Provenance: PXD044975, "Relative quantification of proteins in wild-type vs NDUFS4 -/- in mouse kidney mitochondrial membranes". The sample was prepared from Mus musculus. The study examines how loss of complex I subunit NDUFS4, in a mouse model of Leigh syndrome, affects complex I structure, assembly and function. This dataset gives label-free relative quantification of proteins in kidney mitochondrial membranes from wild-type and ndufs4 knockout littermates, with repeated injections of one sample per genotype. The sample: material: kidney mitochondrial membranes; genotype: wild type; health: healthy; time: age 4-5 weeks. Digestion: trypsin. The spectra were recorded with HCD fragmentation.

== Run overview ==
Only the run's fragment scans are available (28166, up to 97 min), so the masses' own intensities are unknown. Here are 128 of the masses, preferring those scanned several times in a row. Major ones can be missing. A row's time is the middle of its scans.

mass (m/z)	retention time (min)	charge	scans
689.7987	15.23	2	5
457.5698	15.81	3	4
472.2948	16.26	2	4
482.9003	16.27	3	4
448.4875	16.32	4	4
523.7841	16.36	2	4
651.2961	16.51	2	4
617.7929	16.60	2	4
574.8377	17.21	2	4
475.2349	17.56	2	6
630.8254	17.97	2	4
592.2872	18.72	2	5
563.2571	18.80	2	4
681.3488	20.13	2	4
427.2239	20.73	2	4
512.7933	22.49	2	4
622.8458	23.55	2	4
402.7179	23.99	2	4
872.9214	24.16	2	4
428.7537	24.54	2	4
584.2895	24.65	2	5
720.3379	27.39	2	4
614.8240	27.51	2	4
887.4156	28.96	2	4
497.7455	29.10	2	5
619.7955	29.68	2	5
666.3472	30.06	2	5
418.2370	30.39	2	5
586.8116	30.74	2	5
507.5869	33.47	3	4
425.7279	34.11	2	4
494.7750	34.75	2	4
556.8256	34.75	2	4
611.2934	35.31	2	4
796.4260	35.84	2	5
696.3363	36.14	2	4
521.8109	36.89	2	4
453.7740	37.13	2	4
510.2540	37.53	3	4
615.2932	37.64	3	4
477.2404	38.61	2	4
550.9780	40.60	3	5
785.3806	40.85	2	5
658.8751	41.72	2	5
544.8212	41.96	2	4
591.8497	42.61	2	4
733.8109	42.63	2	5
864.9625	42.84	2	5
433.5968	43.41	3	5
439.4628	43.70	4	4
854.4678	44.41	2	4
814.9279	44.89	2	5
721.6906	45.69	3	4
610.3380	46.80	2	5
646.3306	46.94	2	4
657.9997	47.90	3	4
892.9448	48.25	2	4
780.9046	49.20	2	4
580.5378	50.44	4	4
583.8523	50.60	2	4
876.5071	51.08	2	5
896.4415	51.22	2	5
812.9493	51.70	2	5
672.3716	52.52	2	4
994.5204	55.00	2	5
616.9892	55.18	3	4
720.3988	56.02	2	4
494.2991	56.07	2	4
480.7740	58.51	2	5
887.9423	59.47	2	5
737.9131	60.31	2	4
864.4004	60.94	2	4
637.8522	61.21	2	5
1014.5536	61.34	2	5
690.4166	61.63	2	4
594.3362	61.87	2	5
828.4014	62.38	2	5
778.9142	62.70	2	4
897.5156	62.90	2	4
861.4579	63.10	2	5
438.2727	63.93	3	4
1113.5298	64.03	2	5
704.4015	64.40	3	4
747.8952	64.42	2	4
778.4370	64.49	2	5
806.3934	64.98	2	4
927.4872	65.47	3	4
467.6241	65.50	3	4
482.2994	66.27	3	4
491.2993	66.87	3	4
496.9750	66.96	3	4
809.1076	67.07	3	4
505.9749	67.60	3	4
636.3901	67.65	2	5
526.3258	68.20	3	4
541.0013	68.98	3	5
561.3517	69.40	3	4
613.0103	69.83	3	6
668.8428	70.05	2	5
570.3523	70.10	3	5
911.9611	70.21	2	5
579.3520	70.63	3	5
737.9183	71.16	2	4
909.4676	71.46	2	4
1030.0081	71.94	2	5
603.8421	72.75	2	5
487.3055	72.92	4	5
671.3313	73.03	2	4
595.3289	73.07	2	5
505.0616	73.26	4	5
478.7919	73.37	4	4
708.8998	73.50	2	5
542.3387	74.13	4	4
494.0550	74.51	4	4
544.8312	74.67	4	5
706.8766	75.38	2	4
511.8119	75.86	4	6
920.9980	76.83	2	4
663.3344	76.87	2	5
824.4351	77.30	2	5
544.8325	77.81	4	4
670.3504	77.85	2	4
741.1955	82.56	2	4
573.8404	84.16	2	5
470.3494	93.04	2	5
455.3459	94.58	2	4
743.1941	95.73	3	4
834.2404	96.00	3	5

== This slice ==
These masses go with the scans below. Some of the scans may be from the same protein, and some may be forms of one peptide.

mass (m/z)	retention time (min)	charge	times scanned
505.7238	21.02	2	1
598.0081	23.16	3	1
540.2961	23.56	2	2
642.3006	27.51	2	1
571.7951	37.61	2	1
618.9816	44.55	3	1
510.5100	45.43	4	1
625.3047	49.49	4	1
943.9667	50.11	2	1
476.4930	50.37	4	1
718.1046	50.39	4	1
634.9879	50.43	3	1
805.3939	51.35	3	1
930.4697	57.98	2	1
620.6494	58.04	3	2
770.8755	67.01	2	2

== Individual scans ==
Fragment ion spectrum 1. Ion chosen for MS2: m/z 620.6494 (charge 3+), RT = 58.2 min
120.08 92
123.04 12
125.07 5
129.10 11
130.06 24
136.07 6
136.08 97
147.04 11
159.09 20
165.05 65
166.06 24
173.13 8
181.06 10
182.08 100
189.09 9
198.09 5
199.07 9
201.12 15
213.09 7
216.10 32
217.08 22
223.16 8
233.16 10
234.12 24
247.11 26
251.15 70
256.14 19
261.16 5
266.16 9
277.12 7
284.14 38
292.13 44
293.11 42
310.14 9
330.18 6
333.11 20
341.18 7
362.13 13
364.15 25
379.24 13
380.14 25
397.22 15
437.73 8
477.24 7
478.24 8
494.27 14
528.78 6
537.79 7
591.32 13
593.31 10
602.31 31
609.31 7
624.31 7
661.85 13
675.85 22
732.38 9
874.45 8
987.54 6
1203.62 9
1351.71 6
Fragment annotation:
* 182.08 = y(1) +Y
* 310.14 = y(2) +Q
* 251.15 = b(2) +IH
* 379.24 = b(3) +K
* 591.32 = b(5) +PD
* 874.45 = b(7) +PW
* 437.73 = b(7)++
* 987.54 = b(8) +L
* 494.27 = b(8)++
* 537.79 = b(9)++ +S
* 1203.62 = b(10) +E
* 602.31 = b(10)++
* 675.85 = b(11)++ +F
* 732.38 = b(12)++ +L
* 292.13 = y(2)-H2O
* 293.11 = y(2)-NH3
* 380.14 = y(3)-NH3
* 528.78 = b(9)-H2O++
* 593.31 = b(10)-H2O++
* 223.16 = a(2)
* 173.13 = int. LS-CO
* 189.09 = int. SE-CO
* 198.09 = int. SQ-H2O
* 199.07 = int. SE-H2O
* 201.12 = int. LS
* 213.09 = int. PD
* 216.10 = int. SQ
* 217.08 = int. SE
* 233.16 = int. FL-CO
* 256.14 = int. PW-CO
* 261.16 = int. FL
* 266.16 = int. HK
* 277.12 = int. EF
* 284.14 = int. PW
* 341.18 = int. KPD
* 364.15 = int. SEF
* 397.22 = int. PWL
* 477.24 = int. LSEF
* 478.24 = int. HKPD
* 120.08 = F immonium
* 136.08 = Y immonium
* 159.09 = W immonium
Putative IDs:
1) IHKPDPWLSEFLSQY 0.99

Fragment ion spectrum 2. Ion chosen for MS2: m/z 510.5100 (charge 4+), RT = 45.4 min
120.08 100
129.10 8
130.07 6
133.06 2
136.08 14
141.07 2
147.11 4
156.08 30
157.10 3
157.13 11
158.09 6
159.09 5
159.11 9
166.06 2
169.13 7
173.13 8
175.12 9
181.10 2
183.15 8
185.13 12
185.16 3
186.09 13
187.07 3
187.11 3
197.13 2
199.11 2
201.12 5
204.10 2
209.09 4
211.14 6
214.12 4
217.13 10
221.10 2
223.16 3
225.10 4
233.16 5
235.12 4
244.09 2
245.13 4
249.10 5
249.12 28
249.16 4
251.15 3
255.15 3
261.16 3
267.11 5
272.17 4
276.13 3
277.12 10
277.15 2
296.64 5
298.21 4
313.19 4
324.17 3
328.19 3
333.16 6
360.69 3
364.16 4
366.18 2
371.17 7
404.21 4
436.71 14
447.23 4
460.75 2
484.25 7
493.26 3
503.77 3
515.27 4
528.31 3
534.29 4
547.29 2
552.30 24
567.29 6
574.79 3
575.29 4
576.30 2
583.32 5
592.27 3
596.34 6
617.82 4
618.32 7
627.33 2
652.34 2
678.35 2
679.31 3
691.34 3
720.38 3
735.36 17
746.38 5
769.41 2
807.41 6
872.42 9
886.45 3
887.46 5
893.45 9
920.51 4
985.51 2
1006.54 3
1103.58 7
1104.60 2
Fragment annotation:
* 175.12 = y(1) +R
* 272.17 = y(2) +P
* 515.27 = y(4) +GW
* 735.36 = y(6) +GY
* 872.42 = y(7) +H
* 436.71 = y(7)++
* 493.26 = y(8)++ +L
* 574.79 = y(9)++ +Y
* 679.31 = b(6)
* 158.09 = y(1)-NH3
* 255.15 = y(2)-NH3
* 157.10 = a(2)
* 136.08 = Y immonium
* 159.09 = W immonium
* 575.29 = y(9)++ M+1
Putative IDs:
1) SPEHIDVIYLHGYGWPR 0.98

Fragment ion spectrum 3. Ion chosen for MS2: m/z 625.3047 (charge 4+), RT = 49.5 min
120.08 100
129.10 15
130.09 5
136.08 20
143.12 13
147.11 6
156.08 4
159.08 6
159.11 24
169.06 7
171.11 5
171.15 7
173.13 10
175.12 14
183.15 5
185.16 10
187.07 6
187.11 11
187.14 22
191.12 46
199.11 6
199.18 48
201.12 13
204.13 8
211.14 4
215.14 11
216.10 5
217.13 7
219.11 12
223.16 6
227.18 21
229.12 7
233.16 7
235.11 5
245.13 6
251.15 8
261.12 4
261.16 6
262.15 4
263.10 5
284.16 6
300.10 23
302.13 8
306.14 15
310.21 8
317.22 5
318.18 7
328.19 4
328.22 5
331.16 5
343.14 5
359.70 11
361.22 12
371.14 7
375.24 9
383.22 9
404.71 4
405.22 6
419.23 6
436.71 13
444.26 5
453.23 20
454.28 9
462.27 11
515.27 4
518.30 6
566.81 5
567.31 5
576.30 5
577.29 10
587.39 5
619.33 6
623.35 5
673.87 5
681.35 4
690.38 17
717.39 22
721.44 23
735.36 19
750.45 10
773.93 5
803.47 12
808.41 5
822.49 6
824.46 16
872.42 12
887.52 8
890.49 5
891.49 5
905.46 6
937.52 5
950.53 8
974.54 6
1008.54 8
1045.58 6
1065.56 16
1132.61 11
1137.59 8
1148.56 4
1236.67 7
Compared with scan 2, the neutral mass is about 459.18 Da heavier. The peaks in common include that scan's y(1), y(4), y(6), y(7) and y(7)++.
Fragment annotation:
* 175.12 = y(1) +R
* 515.27 = y(4) +GWP
* 735.36 = y(6) +GY
* 872.42 = y(7) +H
* 436.71 = y(7)++
* 1148.56 = y(9) +YL
* 187.07 = b(2) +EG
* 169.06 = b(2)-H2O
* 300.10 = b(3)-H2O
* 371.14 = b(4)-H2O
* 159.08 = a(2)
* 136.08 = Y immonium
Putative IDs:
1) EGMAASPEHIDVIYLHGYGWPR 0.90

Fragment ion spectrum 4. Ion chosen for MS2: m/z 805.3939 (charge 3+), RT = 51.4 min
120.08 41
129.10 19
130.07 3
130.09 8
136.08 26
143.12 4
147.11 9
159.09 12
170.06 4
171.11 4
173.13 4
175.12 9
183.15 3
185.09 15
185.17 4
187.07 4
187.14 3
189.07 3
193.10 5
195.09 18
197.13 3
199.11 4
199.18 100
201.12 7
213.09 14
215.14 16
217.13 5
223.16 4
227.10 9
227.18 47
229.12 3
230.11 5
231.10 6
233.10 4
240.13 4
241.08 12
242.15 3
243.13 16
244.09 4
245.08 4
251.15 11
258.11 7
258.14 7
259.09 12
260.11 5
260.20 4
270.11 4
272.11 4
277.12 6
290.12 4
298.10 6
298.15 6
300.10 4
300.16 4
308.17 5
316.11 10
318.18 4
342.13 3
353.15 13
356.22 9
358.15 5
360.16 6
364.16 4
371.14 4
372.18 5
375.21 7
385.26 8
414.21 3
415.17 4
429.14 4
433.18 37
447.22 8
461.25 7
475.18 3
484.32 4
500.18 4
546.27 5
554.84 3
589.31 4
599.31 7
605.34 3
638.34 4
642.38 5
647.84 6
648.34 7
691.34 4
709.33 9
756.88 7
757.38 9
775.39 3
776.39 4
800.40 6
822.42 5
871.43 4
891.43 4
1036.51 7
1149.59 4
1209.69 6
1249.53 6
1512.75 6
Fragment annotation:
* 433.18 = y(4)
* 546.27 = y(5) +L
* 709.33 = y(6) +Y
* 822.42 = y(7) +I
* 461.25 = y(8)++ +V
* 1036.51 = y(9) +D
* 1149.59 = y(10) +I
* 1512.75 = y(13) +PEH
* 756.88 = y(13)++
* 800.40 = y(14)++ +S
* 871.43 = y(16)++ +AA
* 227.18 = b(2) +IL
* 356.22 = b(3) +E
* 415.17 = y(4)-H2O
* 199.18 = a(2)
* 230.11 = int. AAS
* 260.11 = int. GMA
* 298.10 = int. EEG-H2O
* 308.17 = int. LHG
* 316.11 = int. EEG
* 358.15 = int. HGY
* 364.16 = int. PEH
* 372.18 = int. LEE
* 414.21 = int. YLH
* 691.34 = int. PEHIDV
* 136.08 = Y immonium
* 757.38 = y(13)++ M+1
Putative IDs:
1) ILEEGMAASPEHIDVIYLHGYG 0.99

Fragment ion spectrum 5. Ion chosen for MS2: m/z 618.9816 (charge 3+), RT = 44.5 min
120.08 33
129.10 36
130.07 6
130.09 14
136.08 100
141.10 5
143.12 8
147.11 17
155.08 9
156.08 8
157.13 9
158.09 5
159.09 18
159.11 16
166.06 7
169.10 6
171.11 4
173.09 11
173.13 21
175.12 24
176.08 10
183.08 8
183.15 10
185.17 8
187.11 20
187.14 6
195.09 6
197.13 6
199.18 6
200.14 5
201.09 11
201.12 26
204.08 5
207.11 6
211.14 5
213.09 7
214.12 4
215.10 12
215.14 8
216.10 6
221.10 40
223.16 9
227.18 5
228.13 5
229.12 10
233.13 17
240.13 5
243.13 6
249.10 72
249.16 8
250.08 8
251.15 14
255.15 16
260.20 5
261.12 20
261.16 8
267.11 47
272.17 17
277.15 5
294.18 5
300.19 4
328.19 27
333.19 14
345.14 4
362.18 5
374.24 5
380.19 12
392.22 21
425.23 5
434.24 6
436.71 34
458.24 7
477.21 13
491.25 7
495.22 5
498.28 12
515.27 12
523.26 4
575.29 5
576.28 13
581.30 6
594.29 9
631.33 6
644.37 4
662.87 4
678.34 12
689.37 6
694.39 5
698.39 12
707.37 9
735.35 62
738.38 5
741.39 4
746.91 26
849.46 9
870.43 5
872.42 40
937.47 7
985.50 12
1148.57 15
Relative to scan 2, this peptide measures about 184.09 Da lighter. Shared peaks include that scan's y(1), y(2), y(4), y(6), y(7) and y(7)++. Moved by the same mass: that scan's b(6) to 495.22 (b(4) here).
Fragment annotation:
* 175.12 = y(1) +R
* 272.17 = y(2) +P
* 515.27 = y(4) +GW
* 678.34 = y(5) +Y
* 735.35 = y(6) +G
* 872.42 = y(7) +H
* 436.71 = y(7)++
* 985.50 = y(8) +L
* 1148.57 = y(9) +Y
* 631.33 = y(10)++ +I
* 738.38 = y(12)++ +DV
* 267.11 = b(2) +EH
* 380.19 = b(3) +I
* 495.22 = b(4) +D
* 594.29 = b(5) +V
* 707.37 = b(6) +I
* 870.43 = b(7) +Y
* 158.09 = y(1)-NH3
* 255.15 = y(2)-NH3
* 249.10 = b(2)-H2O
* 362.18 = b(3)-H2O
* 477.21 = b(4)-H2O
* 576.28 = b(5)-H2O
* 689.37 = b(6)-H2O
* 187.11 = int. DV-CO
* 195.09 = int. HG
* 201.12 = int. ID-CO
* 215.10 = int. DV
* 223.16 = int. HI-CO
* 229.12 = int. ID
* 249.16 = int. IY-CO
* 251.15 = int. HI
* 277.15 = int. IY
* 328.19 = int. IDV
* 491.25 = int. DVIY
* 136.08 = Y immonium
* 159.09 = W immonium
Putative IDs:
1) EHIDVIYLHGYGWPR 0.99

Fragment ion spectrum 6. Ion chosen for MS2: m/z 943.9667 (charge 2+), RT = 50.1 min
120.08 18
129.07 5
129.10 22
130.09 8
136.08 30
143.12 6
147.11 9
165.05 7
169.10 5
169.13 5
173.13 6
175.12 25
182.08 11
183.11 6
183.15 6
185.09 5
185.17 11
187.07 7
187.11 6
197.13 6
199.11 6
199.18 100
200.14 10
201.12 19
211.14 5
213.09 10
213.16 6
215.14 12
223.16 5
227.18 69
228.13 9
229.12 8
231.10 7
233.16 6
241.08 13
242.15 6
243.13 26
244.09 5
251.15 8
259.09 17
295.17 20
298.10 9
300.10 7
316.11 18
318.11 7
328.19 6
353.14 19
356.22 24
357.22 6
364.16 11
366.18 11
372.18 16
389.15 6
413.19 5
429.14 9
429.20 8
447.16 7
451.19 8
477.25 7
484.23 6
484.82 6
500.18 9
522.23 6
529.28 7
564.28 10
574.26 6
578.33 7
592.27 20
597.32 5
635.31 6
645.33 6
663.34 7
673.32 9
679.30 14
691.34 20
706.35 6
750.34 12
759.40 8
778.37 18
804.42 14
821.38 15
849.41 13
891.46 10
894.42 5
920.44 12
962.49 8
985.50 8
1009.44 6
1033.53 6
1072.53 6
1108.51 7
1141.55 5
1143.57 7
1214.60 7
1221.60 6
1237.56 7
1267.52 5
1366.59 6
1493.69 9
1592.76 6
Relative to scan 4, the neutral mass is about 527.24 Da lighter. The peaks in common include that scan's b(2) and b(3). Moved by the same mass: that scan's y(13) to 985.50 (y(8) here).
Fragment annotation:
* 182.08 = y(1) +Y
* 295.17 = y(2) +I
* 759.40 = y(6)
* 985.50 = y(8) +PE
* 1072.53 = y(9) +S
* 1143.57 = y(10) +A
* 1214.60 = y(11) +A
* 227.18 = b(2) +IL
* 356.22 = b(3) +E
* 673.32 = b(6) +EGM
* 1493.69 = b(14)
* 1592.76 = b(15) +V
* 199.18 = a(2)
* 298.10 = int. EEG-H2O
* 300.10 = int. EGM-H2O
* 316.11 = int. EEG
* 318.11 = int. EGM
* 328.19 = int. IDV
* 364.16 = int. PEH
* 366.18 = int. HID
* 372.18 = int. LEE
* 389.15 = int. EGMA
* 429.20 = int. LEEG
* 447.16 = int. EEGM
* 451.19 = int. SPEH
* 477.25 = int. PEHI
* 592.27 = int. PEHID
* 691.34 = int. PEHIDV
* 136.08 = Y immonium
Putative IDs:
1) ILEEGMAASPEHIDVIY 0.99

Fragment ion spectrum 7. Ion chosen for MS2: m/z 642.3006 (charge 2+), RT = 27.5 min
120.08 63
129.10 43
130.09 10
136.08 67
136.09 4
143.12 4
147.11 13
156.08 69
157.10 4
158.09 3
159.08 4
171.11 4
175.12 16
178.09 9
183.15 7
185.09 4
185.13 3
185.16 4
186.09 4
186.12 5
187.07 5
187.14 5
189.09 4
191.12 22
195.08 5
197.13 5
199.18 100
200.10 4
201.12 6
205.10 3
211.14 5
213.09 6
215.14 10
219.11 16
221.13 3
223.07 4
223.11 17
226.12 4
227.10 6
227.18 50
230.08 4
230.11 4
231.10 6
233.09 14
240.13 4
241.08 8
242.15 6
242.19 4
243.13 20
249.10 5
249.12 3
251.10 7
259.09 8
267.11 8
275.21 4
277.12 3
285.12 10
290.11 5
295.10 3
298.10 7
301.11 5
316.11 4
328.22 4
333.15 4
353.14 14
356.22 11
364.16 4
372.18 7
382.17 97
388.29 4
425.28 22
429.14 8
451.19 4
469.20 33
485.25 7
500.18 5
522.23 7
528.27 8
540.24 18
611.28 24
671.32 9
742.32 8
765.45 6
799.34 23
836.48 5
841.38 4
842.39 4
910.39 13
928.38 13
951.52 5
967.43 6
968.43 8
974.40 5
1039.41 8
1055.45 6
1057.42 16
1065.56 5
Compared with scan 6, the neutral mass is about 603.33 Da lighter. Shared peaks include scan 6's b(2) and b(3). Moved by the same mass: scan 6's y(6) to 156.08 (y(1) here), y(8) to 382.17 (y(3) here), y(9) to 469.20 (y(4) here), y(10) to 540.24 (y(5) here), y(11) to 611.28 (y(6) here).
Fragment annotation:
* 156.08 = y(1) +H
* 285.12 = y(2) +E
* 382.17 = y(3) +P
* 469.20 = y(4) +S
* 540.24 = y(5) +A
* 611.28 = y(6) +A
* 742.32 = y(7) +M
* 799.34 = y(8) +G
* 928.38 = y(9) +E
* 1057.42 = y(10) +E
* 227.18 = b(2) +IL
* 356.22 = b(3) +E
* 267.11 = y(2)-H2O
* 364.16 = y(3)-H2O
* 451.19 = y(4)-H2O
* 522.23 = y(5)-H2O
* 1039.41 = y(10)-H2O
* 199.18 = a(2)
* 328.22 = a(3)
* 157.10 = int. SP-CO
* 159.08 = int. AS
* 185.09 = int. SP
* 187.07 = int. EG
* 215.14 = int. LE-CO
* 227.10 = int. PE
* 230.11 = int. AAS
* 231.10 = int. EE-CO
* 241.08 = int. EE-H2O
* 243.13 = int. LE
* 259.09 = int. EE
* 298.10 = int. EEG-H2O
* 316.11 = int. EEG
* 372.18 = int. LEE
Putative IDs:
1) ILEEGMAASPEH 0.99

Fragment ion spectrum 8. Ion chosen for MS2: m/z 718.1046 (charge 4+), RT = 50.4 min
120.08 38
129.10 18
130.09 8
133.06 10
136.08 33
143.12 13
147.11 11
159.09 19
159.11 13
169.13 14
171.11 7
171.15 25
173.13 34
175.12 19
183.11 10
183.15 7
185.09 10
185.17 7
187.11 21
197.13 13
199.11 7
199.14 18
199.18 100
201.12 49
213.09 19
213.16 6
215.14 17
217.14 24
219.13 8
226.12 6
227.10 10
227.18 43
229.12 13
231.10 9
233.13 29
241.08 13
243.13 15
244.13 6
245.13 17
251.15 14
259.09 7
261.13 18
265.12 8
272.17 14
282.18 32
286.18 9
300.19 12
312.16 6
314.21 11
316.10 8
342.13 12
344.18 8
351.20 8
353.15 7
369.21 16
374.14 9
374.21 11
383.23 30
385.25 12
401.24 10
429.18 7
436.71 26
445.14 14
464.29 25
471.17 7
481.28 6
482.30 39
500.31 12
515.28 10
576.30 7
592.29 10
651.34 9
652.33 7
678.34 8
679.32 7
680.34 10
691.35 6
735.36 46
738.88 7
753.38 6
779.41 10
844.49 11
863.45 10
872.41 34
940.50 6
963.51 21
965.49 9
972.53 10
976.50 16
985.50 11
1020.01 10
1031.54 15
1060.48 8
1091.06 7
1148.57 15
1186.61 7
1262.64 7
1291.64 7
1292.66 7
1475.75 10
Compared with scan 3, the neutral mass is about 371.20 Da heavier. Shared peaks include that scan's y(1), y(4), y(6), y(7), y(7)++ and y(9).
Fragment annotation:
* 175.12 = y(1) +R
* 272.17 = y(2) +P
* 515.28 = y(4) +GW
* 678.34 = y(5) +Y
* 735.36 = y(6) +G
* 872.41 = y(7) +H
* 436.71 = y(7)++
* 985.50 = y(8) +L
* 1148.57 = y(9) +Y
* 1475.75 = y(12) +DVI
* 863.45 = y(14)++ +HI
* 976.50 = y(16)++ +PE
* 651.34 = y(16)+++
* 1020.01 = y(17)++ +S
* 680.34 = y(17)+++
* 1091.06 = y(19)++ +AA
* 227.18 = b(2) +IL
* 199.18 = a(2)
* 136.08 = Y immonium
* 159.09 = W immonium
Putative IDs:
1) ILEEGM(ox)AASPEHIDVIYLHGYGWPR 0.99

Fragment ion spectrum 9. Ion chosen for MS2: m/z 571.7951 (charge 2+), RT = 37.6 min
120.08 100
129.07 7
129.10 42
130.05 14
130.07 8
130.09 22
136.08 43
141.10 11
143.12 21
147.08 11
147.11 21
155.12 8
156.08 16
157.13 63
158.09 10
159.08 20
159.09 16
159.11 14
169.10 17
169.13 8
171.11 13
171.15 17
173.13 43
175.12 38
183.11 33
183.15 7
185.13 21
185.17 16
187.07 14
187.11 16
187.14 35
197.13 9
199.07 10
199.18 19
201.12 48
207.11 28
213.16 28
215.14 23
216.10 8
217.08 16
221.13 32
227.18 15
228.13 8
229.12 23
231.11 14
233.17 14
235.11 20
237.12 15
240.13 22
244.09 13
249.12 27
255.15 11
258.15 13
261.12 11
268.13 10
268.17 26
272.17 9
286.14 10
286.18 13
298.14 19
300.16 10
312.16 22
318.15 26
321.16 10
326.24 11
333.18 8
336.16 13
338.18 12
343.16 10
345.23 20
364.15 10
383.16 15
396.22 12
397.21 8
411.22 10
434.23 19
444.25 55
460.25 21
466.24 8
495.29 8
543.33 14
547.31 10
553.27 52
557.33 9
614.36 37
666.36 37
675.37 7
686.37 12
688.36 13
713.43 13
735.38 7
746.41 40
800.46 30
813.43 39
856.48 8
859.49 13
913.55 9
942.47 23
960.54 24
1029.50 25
Fragment annotation:
* 175.12 = y(1) +R
* 338.18 = y(2) +Y
* 466.24 = y(3) +Q
* 553.27 = y(4) +S
* 666.36 = y(5) +L
* 813.43 = y(6) +F
* 942.47 = y(7) +E
* 1029.50 = y(8) +S
* 201.12 = b(2) +LS
* 158.09 = y(1)-NH3
* 321.16 = y(2)-NH3
* 183.11 = b(2)-H2O
* 312.16 = b(3)-H2O
* 173.13 = a(2)
* 364.15 = int. SEF
* 120.08 = F immonium
* 136.08 = Y immonium
Putative IDs:
1) LSEFLSQYR 0.99

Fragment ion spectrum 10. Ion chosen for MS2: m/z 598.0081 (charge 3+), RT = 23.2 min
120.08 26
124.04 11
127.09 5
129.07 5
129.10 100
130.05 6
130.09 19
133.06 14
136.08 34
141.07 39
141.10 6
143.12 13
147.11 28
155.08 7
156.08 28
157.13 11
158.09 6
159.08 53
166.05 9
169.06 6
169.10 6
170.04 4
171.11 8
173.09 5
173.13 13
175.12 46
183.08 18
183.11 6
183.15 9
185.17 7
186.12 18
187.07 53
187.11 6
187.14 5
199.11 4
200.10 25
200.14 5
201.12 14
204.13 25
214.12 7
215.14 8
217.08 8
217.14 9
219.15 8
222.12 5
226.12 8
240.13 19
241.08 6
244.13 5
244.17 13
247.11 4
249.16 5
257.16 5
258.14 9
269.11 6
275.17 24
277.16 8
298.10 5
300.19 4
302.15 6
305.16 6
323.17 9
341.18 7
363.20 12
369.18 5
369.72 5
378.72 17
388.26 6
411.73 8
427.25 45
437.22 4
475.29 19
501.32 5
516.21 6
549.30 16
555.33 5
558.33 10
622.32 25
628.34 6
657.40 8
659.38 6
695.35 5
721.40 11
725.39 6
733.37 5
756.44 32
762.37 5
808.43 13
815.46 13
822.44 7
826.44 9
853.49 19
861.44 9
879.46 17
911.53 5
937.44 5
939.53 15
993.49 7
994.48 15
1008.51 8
Fragment annotation:
* 147.11 = y(1) +K
* 501.32 = y(4) +PTR
* 659.38 = y(6) +GT
* 756.44 = y(7) +P
* 378.72 = y(7)++
* 853.49 = y(8) +P
* 427.25 = y(8)++
* 186.12 = b(2) +KG
* 826.44 = b(9)
* 939.53 = b(10) +L
* 129.10 = y(1)-H2O
* 130.09 = y(1)-NH3
* 369.72 = y(7)-H2O++
* 169.10 = b(2)-NH3
* 721.40 = b(8)-H2O
* 808.43 = b(9)-H2O
* 911.53 = a(10)
Putative IDs:
1) KGQGLTGPSLPPGTPTRK 0.90

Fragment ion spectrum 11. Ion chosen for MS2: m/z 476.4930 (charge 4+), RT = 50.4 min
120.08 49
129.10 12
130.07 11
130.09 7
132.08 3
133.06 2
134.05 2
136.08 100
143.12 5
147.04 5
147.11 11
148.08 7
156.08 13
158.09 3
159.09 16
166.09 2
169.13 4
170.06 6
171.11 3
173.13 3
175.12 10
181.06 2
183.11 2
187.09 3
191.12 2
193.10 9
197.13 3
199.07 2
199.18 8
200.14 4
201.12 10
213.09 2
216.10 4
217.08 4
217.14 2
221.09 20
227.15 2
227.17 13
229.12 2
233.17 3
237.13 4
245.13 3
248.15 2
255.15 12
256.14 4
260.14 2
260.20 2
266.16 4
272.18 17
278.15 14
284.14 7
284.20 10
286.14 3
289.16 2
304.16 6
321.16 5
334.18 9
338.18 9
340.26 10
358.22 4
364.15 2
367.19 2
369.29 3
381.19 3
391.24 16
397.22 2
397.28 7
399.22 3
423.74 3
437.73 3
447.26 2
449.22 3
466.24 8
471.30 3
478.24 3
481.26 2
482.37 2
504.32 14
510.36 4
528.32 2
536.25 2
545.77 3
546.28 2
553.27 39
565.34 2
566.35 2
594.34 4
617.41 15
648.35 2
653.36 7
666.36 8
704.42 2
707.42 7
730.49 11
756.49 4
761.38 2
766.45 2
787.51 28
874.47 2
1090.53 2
Compared with scan 9, the neutral mass is about 760.37 Da heavier. Shared peaks include that scan's y(1), y(2), y(3), y(4) and y(5).
Fragment annotation:
* 175.12 = y(1) +R
* 338.18 = y(2) +Y
* 466.24 = y(3) +Q
* 553.27 = y(4) +S
* 666.36 = y(5) +L
* 266.16 = b(2) +HK
* 478.24 = b(4) +PD
* 761.38 = b(6) +PW
* 381.19 = b(6)++
* 874.47 = b(7) +L
* 437.73 = b(7)++
* 481.26 = b(8)++ +S
* 1090.53 = b(9) +E
* 545.77 = b(9)++
* 158.09 = y(1)-NH3
* 321.16 = y(2)-NH3
* 449.22 = y(3)-NH3
* 536.25 = y(4)-NH3
* 648.35 = y(5)-H2O
* 248.15 = b(2)-H2O
* 364.15 = int. SEF
* 397.22 = int. PWL
* 120.08 = F immonium
* 136.08 = Y immonium
* 159.09 = W immonium
Putative IDs:
1) HKPDPWLSEFLSQYR 0.98

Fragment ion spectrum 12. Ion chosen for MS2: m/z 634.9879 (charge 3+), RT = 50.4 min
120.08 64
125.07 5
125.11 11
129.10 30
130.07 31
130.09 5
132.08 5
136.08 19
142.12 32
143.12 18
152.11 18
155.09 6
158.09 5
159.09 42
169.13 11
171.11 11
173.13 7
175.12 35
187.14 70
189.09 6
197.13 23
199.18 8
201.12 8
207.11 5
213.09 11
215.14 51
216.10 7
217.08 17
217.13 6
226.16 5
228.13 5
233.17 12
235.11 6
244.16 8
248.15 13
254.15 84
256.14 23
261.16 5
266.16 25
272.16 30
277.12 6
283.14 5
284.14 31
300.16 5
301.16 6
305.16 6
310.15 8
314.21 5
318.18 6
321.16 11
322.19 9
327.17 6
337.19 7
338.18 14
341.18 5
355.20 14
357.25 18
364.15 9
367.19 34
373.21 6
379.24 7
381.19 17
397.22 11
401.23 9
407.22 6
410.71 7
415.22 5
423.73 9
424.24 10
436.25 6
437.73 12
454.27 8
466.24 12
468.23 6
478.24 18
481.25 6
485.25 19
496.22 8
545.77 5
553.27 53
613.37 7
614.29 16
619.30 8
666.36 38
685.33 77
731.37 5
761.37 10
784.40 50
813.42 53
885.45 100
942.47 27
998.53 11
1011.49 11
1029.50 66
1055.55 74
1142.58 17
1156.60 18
Same neutral mass as scan 11, at another charge and at about the same time. The peaks in common include scan 11's b(7)++, b(8)++, b(9)++, y(1), y(2), y(3), y(4) and y(5).
Fragment annotation:
* 175.12 = y(1) +R
* 338.18 = y(2) +Y
* 466.24 = y(3) +Q
* 553.27 = y(4) +S
* 666.36 = y(5) +L
* 813.42 = y(6) +F
* 407.22 = y(6)++
* 942.47 = y(7) +E
* 1029.50 = y(8) +S
* 1142.58 = y(9) +L
* 266.16 = b(2) +HK
* 478.24 = b(4) +PD
* 761.37 = b(6) +PW
* 381.19 = b(6)++
* 437.73 = b(7)++ +L
* 481.25 = b(8)++ +S
* 545.77 = b(9)++ +E
* 619.30 = b(10)++ +F
* 158.09 = y(1)-NH3
* 321.16 = y(2)-NH3
* 1011.49 = y(8)-H2O
* 248.15 = b(2)-H2O
* 125.07 = b(2)-NH3++
* 341.18 = int. KPD
* 364.15 = int. SEF
* 397.22 = int. PWL
* 496.22 = int. PDPW
* 120.08 = F immonium
* 136.08 = Y immonium
* 159.09 = W immonium
Putative IDs:
1) HKPDPWLSEFLSQYR 0.99

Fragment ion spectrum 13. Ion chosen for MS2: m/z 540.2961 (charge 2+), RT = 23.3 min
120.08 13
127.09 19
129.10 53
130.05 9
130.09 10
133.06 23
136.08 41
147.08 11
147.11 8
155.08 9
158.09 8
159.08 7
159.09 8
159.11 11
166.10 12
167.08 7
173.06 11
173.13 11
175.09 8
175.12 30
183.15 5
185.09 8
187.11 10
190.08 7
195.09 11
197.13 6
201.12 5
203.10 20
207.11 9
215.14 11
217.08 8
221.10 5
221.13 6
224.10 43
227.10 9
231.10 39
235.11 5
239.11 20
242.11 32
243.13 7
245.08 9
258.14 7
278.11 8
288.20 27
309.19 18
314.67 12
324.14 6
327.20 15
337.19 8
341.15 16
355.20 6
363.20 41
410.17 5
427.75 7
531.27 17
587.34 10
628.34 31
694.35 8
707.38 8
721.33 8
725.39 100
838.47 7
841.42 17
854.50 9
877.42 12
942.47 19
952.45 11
Fragment annotation:
* 175.12 = y(1) +R
* 628.34 = y(6)
* 314.67 = y(6)++
* 725.39 = y(7) +P
* 363.20 = y(7)++
* 838.47 = y(8) +L
* 155.08 = b(2) +GP
* 242.11 = b(3) +S
* 355.20 = b(4) +L
* 707.38 = b(8)
* 158.09 = y(1)-NH3
* 224.10 = b(3)-H2O
* 337.19 = b(4)-H2O
* 127.09 = a(2)
* 327.20 = a(4)
Putative IDs:
1) GPSLPPGTPTR 0.99

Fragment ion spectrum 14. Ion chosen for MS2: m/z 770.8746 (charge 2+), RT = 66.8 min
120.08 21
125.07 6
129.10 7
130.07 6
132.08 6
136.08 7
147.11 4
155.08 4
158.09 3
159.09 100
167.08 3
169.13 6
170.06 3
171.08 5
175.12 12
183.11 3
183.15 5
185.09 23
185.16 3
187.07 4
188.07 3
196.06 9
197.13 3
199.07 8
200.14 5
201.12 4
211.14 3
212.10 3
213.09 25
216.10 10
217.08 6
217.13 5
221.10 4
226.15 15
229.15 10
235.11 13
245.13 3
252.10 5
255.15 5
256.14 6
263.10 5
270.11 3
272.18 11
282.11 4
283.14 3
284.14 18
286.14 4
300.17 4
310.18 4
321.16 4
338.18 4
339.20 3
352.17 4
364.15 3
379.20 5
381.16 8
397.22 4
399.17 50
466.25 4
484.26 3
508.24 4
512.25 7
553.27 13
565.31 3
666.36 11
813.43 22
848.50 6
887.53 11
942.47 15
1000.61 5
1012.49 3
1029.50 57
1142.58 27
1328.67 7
Relative to scan 12, the neutral mass is about 362.21 Da lighter. The peaks in common include that scan's y(1), y(2), y(4), y(5), y(6), y(7), y(8) and y(9). Moved by the same mass: scan 12's b(6) to 399.17 (b(3) here).
Fragment annotation:
* 175.12 = y(1) +R
* 338.18 = y(2) +Y
* 553.27 = y(4) +SQ
* 666.36 = y(5) +L
* 813.43 = y(6) +F
* 942.47 = y(7) +E
* 1029.50 = y(8) +S
* 1142.58 = y(9) +L
* 1328.67 = y(10) +W
* 213.09 = b(2) +DP
* 399.17 = b(3) +W
* 512.25 = b(4) +L
* 158.09 = y(1)-NH3
* 321.16 = y(2)-NH3
* 381.16 = b(3)-H2O
* 185.09 = a(2)
* 484.26 = a(4)
* 183.11 = int. LS-H2O
* 199.07 = int. SE-H2O
* 201.12 = int. LS
* 216.10 = int. SQ
* 217.08 = int. SE
* 256.14 = int. PW-CO
* 272.18 = int. WL-CO
* 284.14 = int. PW
* 300.17 = int. WL
* 364.15 = int. SEF
* 120.08 = F immonium
* 136.08 = Y immonium
* 159.09 = W immonium
Putative IDs:
1) DPWLSEFLSQYR 0.99

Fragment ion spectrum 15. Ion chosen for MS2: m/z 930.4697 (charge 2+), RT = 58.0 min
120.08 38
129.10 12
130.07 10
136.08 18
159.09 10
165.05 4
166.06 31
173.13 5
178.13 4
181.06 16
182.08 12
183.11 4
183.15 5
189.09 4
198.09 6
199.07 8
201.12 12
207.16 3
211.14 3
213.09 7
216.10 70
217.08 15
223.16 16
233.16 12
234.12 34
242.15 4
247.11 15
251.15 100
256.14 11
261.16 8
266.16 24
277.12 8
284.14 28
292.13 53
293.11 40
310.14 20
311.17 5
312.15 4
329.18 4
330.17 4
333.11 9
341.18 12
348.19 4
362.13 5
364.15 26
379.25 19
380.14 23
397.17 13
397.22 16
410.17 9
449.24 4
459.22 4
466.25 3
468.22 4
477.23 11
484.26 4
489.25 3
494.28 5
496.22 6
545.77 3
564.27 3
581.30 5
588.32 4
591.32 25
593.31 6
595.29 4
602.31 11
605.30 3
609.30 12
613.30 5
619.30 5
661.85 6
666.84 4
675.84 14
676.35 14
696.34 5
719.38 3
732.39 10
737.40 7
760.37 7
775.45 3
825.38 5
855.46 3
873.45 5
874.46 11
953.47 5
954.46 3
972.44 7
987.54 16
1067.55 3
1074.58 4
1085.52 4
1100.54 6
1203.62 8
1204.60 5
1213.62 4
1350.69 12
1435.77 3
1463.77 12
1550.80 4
Same neutral mass as scan 1, in a different charge state and at about the same time. The peaks in common include that scan's b(8), b(8)++, b(10), b(10)++, b(11)++, b(12)++, y(1) and y(2).
Fragment annotation:
* 182.08 = y(1) +Y
* 310.14 = y(2) +Q
* 397.17 = y(3) +S
* 251.15 = b(2) +IH
* 379.25 = b(3) +K
* 591.32 = b(5) +PD
* 874.46 = b(7) +PW
* 987.54 = b(8) +L
* 494.28 = b(8)++
* 1074.58 = b(9) +S
* 1203.62 = b(10) +E
* 602.31 = b(10)++
* 1350.69 = b(11) +F
* 675.84 = b(11)++
* 1463.77 = b(12) +L
* 732.39 = b(12)++
* 1550.80 = b(13) +S
* 292.13 = y(2)-H2O
* 293.11 = y(2)-NH3
* 380.14 = y(3)-NH3
* 593.31 = b(10)-H2O++
* 666.84 = b(11)-H2O++
* 223.16 = a(2)
* 1435.77 = a(12)
* 311.17 = int. LSQ-H2O
* 329.18 = int. LSQ
* 341.18 = int. KPD
* 348.19 = int. FLS
* 364.15 = int. SEF
* 397.22 = int. PWL
* 477.23 = int. LSEF
* 484.26 = int. PWLS
* 496.22 = int. PDPW
* 609.30 = int. PDPWL
* 613.30 = int. PWLSE
* 696.34 = int. PDPWLS
* 760.37 = int. PWLSEF
* 120.08 = F immonium
* 136.08 = Y immonium
* 159.09 = W immonium
* 676.35 = b(11)++ M+1
Putative IDs:
1) IHKPDPWLSEFLSQY 0.99

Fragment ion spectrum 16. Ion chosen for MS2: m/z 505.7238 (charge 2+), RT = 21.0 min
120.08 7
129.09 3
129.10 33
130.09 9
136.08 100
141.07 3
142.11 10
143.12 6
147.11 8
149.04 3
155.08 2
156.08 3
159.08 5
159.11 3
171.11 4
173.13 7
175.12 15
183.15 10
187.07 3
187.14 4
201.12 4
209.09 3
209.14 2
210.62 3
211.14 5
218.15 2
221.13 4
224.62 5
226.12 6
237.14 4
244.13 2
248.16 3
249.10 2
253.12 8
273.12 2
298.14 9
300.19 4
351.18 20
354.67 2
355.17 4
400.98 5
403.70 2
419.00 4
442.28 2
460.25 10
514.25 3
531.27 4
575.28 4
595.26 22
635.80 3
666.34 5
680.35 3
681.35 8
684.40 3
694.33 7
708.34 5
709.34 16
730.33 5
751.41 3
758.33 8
Fragment annotation:
* 253.12 = y(2) +YA
* 237.14 = b(2) +HV
* 351.18 = b(4) +GG
* 224.62 = b(5)++ +P
* 595.26 = b(6) +M(ox)
* 298.14 = b(6)++
* 758.33 = b(7) +Y
* 531.27 = b(6)-CH4SO
* 694.33 = b(7)-CH4SO
* 209.14 = a(2)
* 730.33 = a(7)
* 136.08 = Y immonium
Putative IDs:
1) HVGGPM(ox)YYA 0.95

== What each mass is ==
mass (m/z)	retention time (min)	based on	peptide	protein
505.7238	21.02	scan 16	HVGGPM(ox)YYA	Ehhadh
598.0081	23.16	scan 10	KGQGLTGPSLPPGTPTRK	Ehhadh
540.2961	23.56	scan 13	GPSLPPGTPTR	Ehhadh
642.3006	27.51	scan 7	ILEEGMAASPEH	Ehhadh
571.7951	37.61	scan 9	LSEFLSQYR	Ehhadh
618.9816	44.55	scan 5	EHIDVIYLHGYGWPR	Ehhadh
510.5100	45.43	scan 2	SPEHIDVIYLHGYGWPR	Ehhadh
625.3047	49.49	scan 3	EGMAASPEHIDVIYLHGYGWPR	Ehhadh
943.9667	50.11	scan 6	ILEEGMAASPEHIDVIY	Ehhadh
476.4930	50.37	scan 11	HKPDPWLSEFLSQYR	Ehhadh
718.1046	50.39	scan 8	ILEEGM(ox)AASPEHIDVIYLHGYGWPR	Ehhadh
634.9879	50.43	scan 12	HKPDPWLSEFLSQYR	Ehhadh
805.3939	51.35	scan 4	ILEEGMAASPEHIDVIYLHGYG	Ehhadh
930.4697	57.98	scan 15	IHKPDPWLSEFLSQY	Ehhadh
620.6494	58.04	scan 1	IHKPDPWLSEFLSQY	Ehhadh
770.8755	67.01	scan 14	DPWLSEFLSQYR	Ehhadh

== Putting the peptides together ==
- Scans 1, 2, 3, 4, 5, 6, 7, 8, 9, 10, 11, 12, 13, 14, 15 and 16: 14 peptides of Peroxisomal bifunctional enzyme (Ehhadh, Q9DBM2). These scans cover residues 530-547, 584-599 and 629-662 of its 718 residues.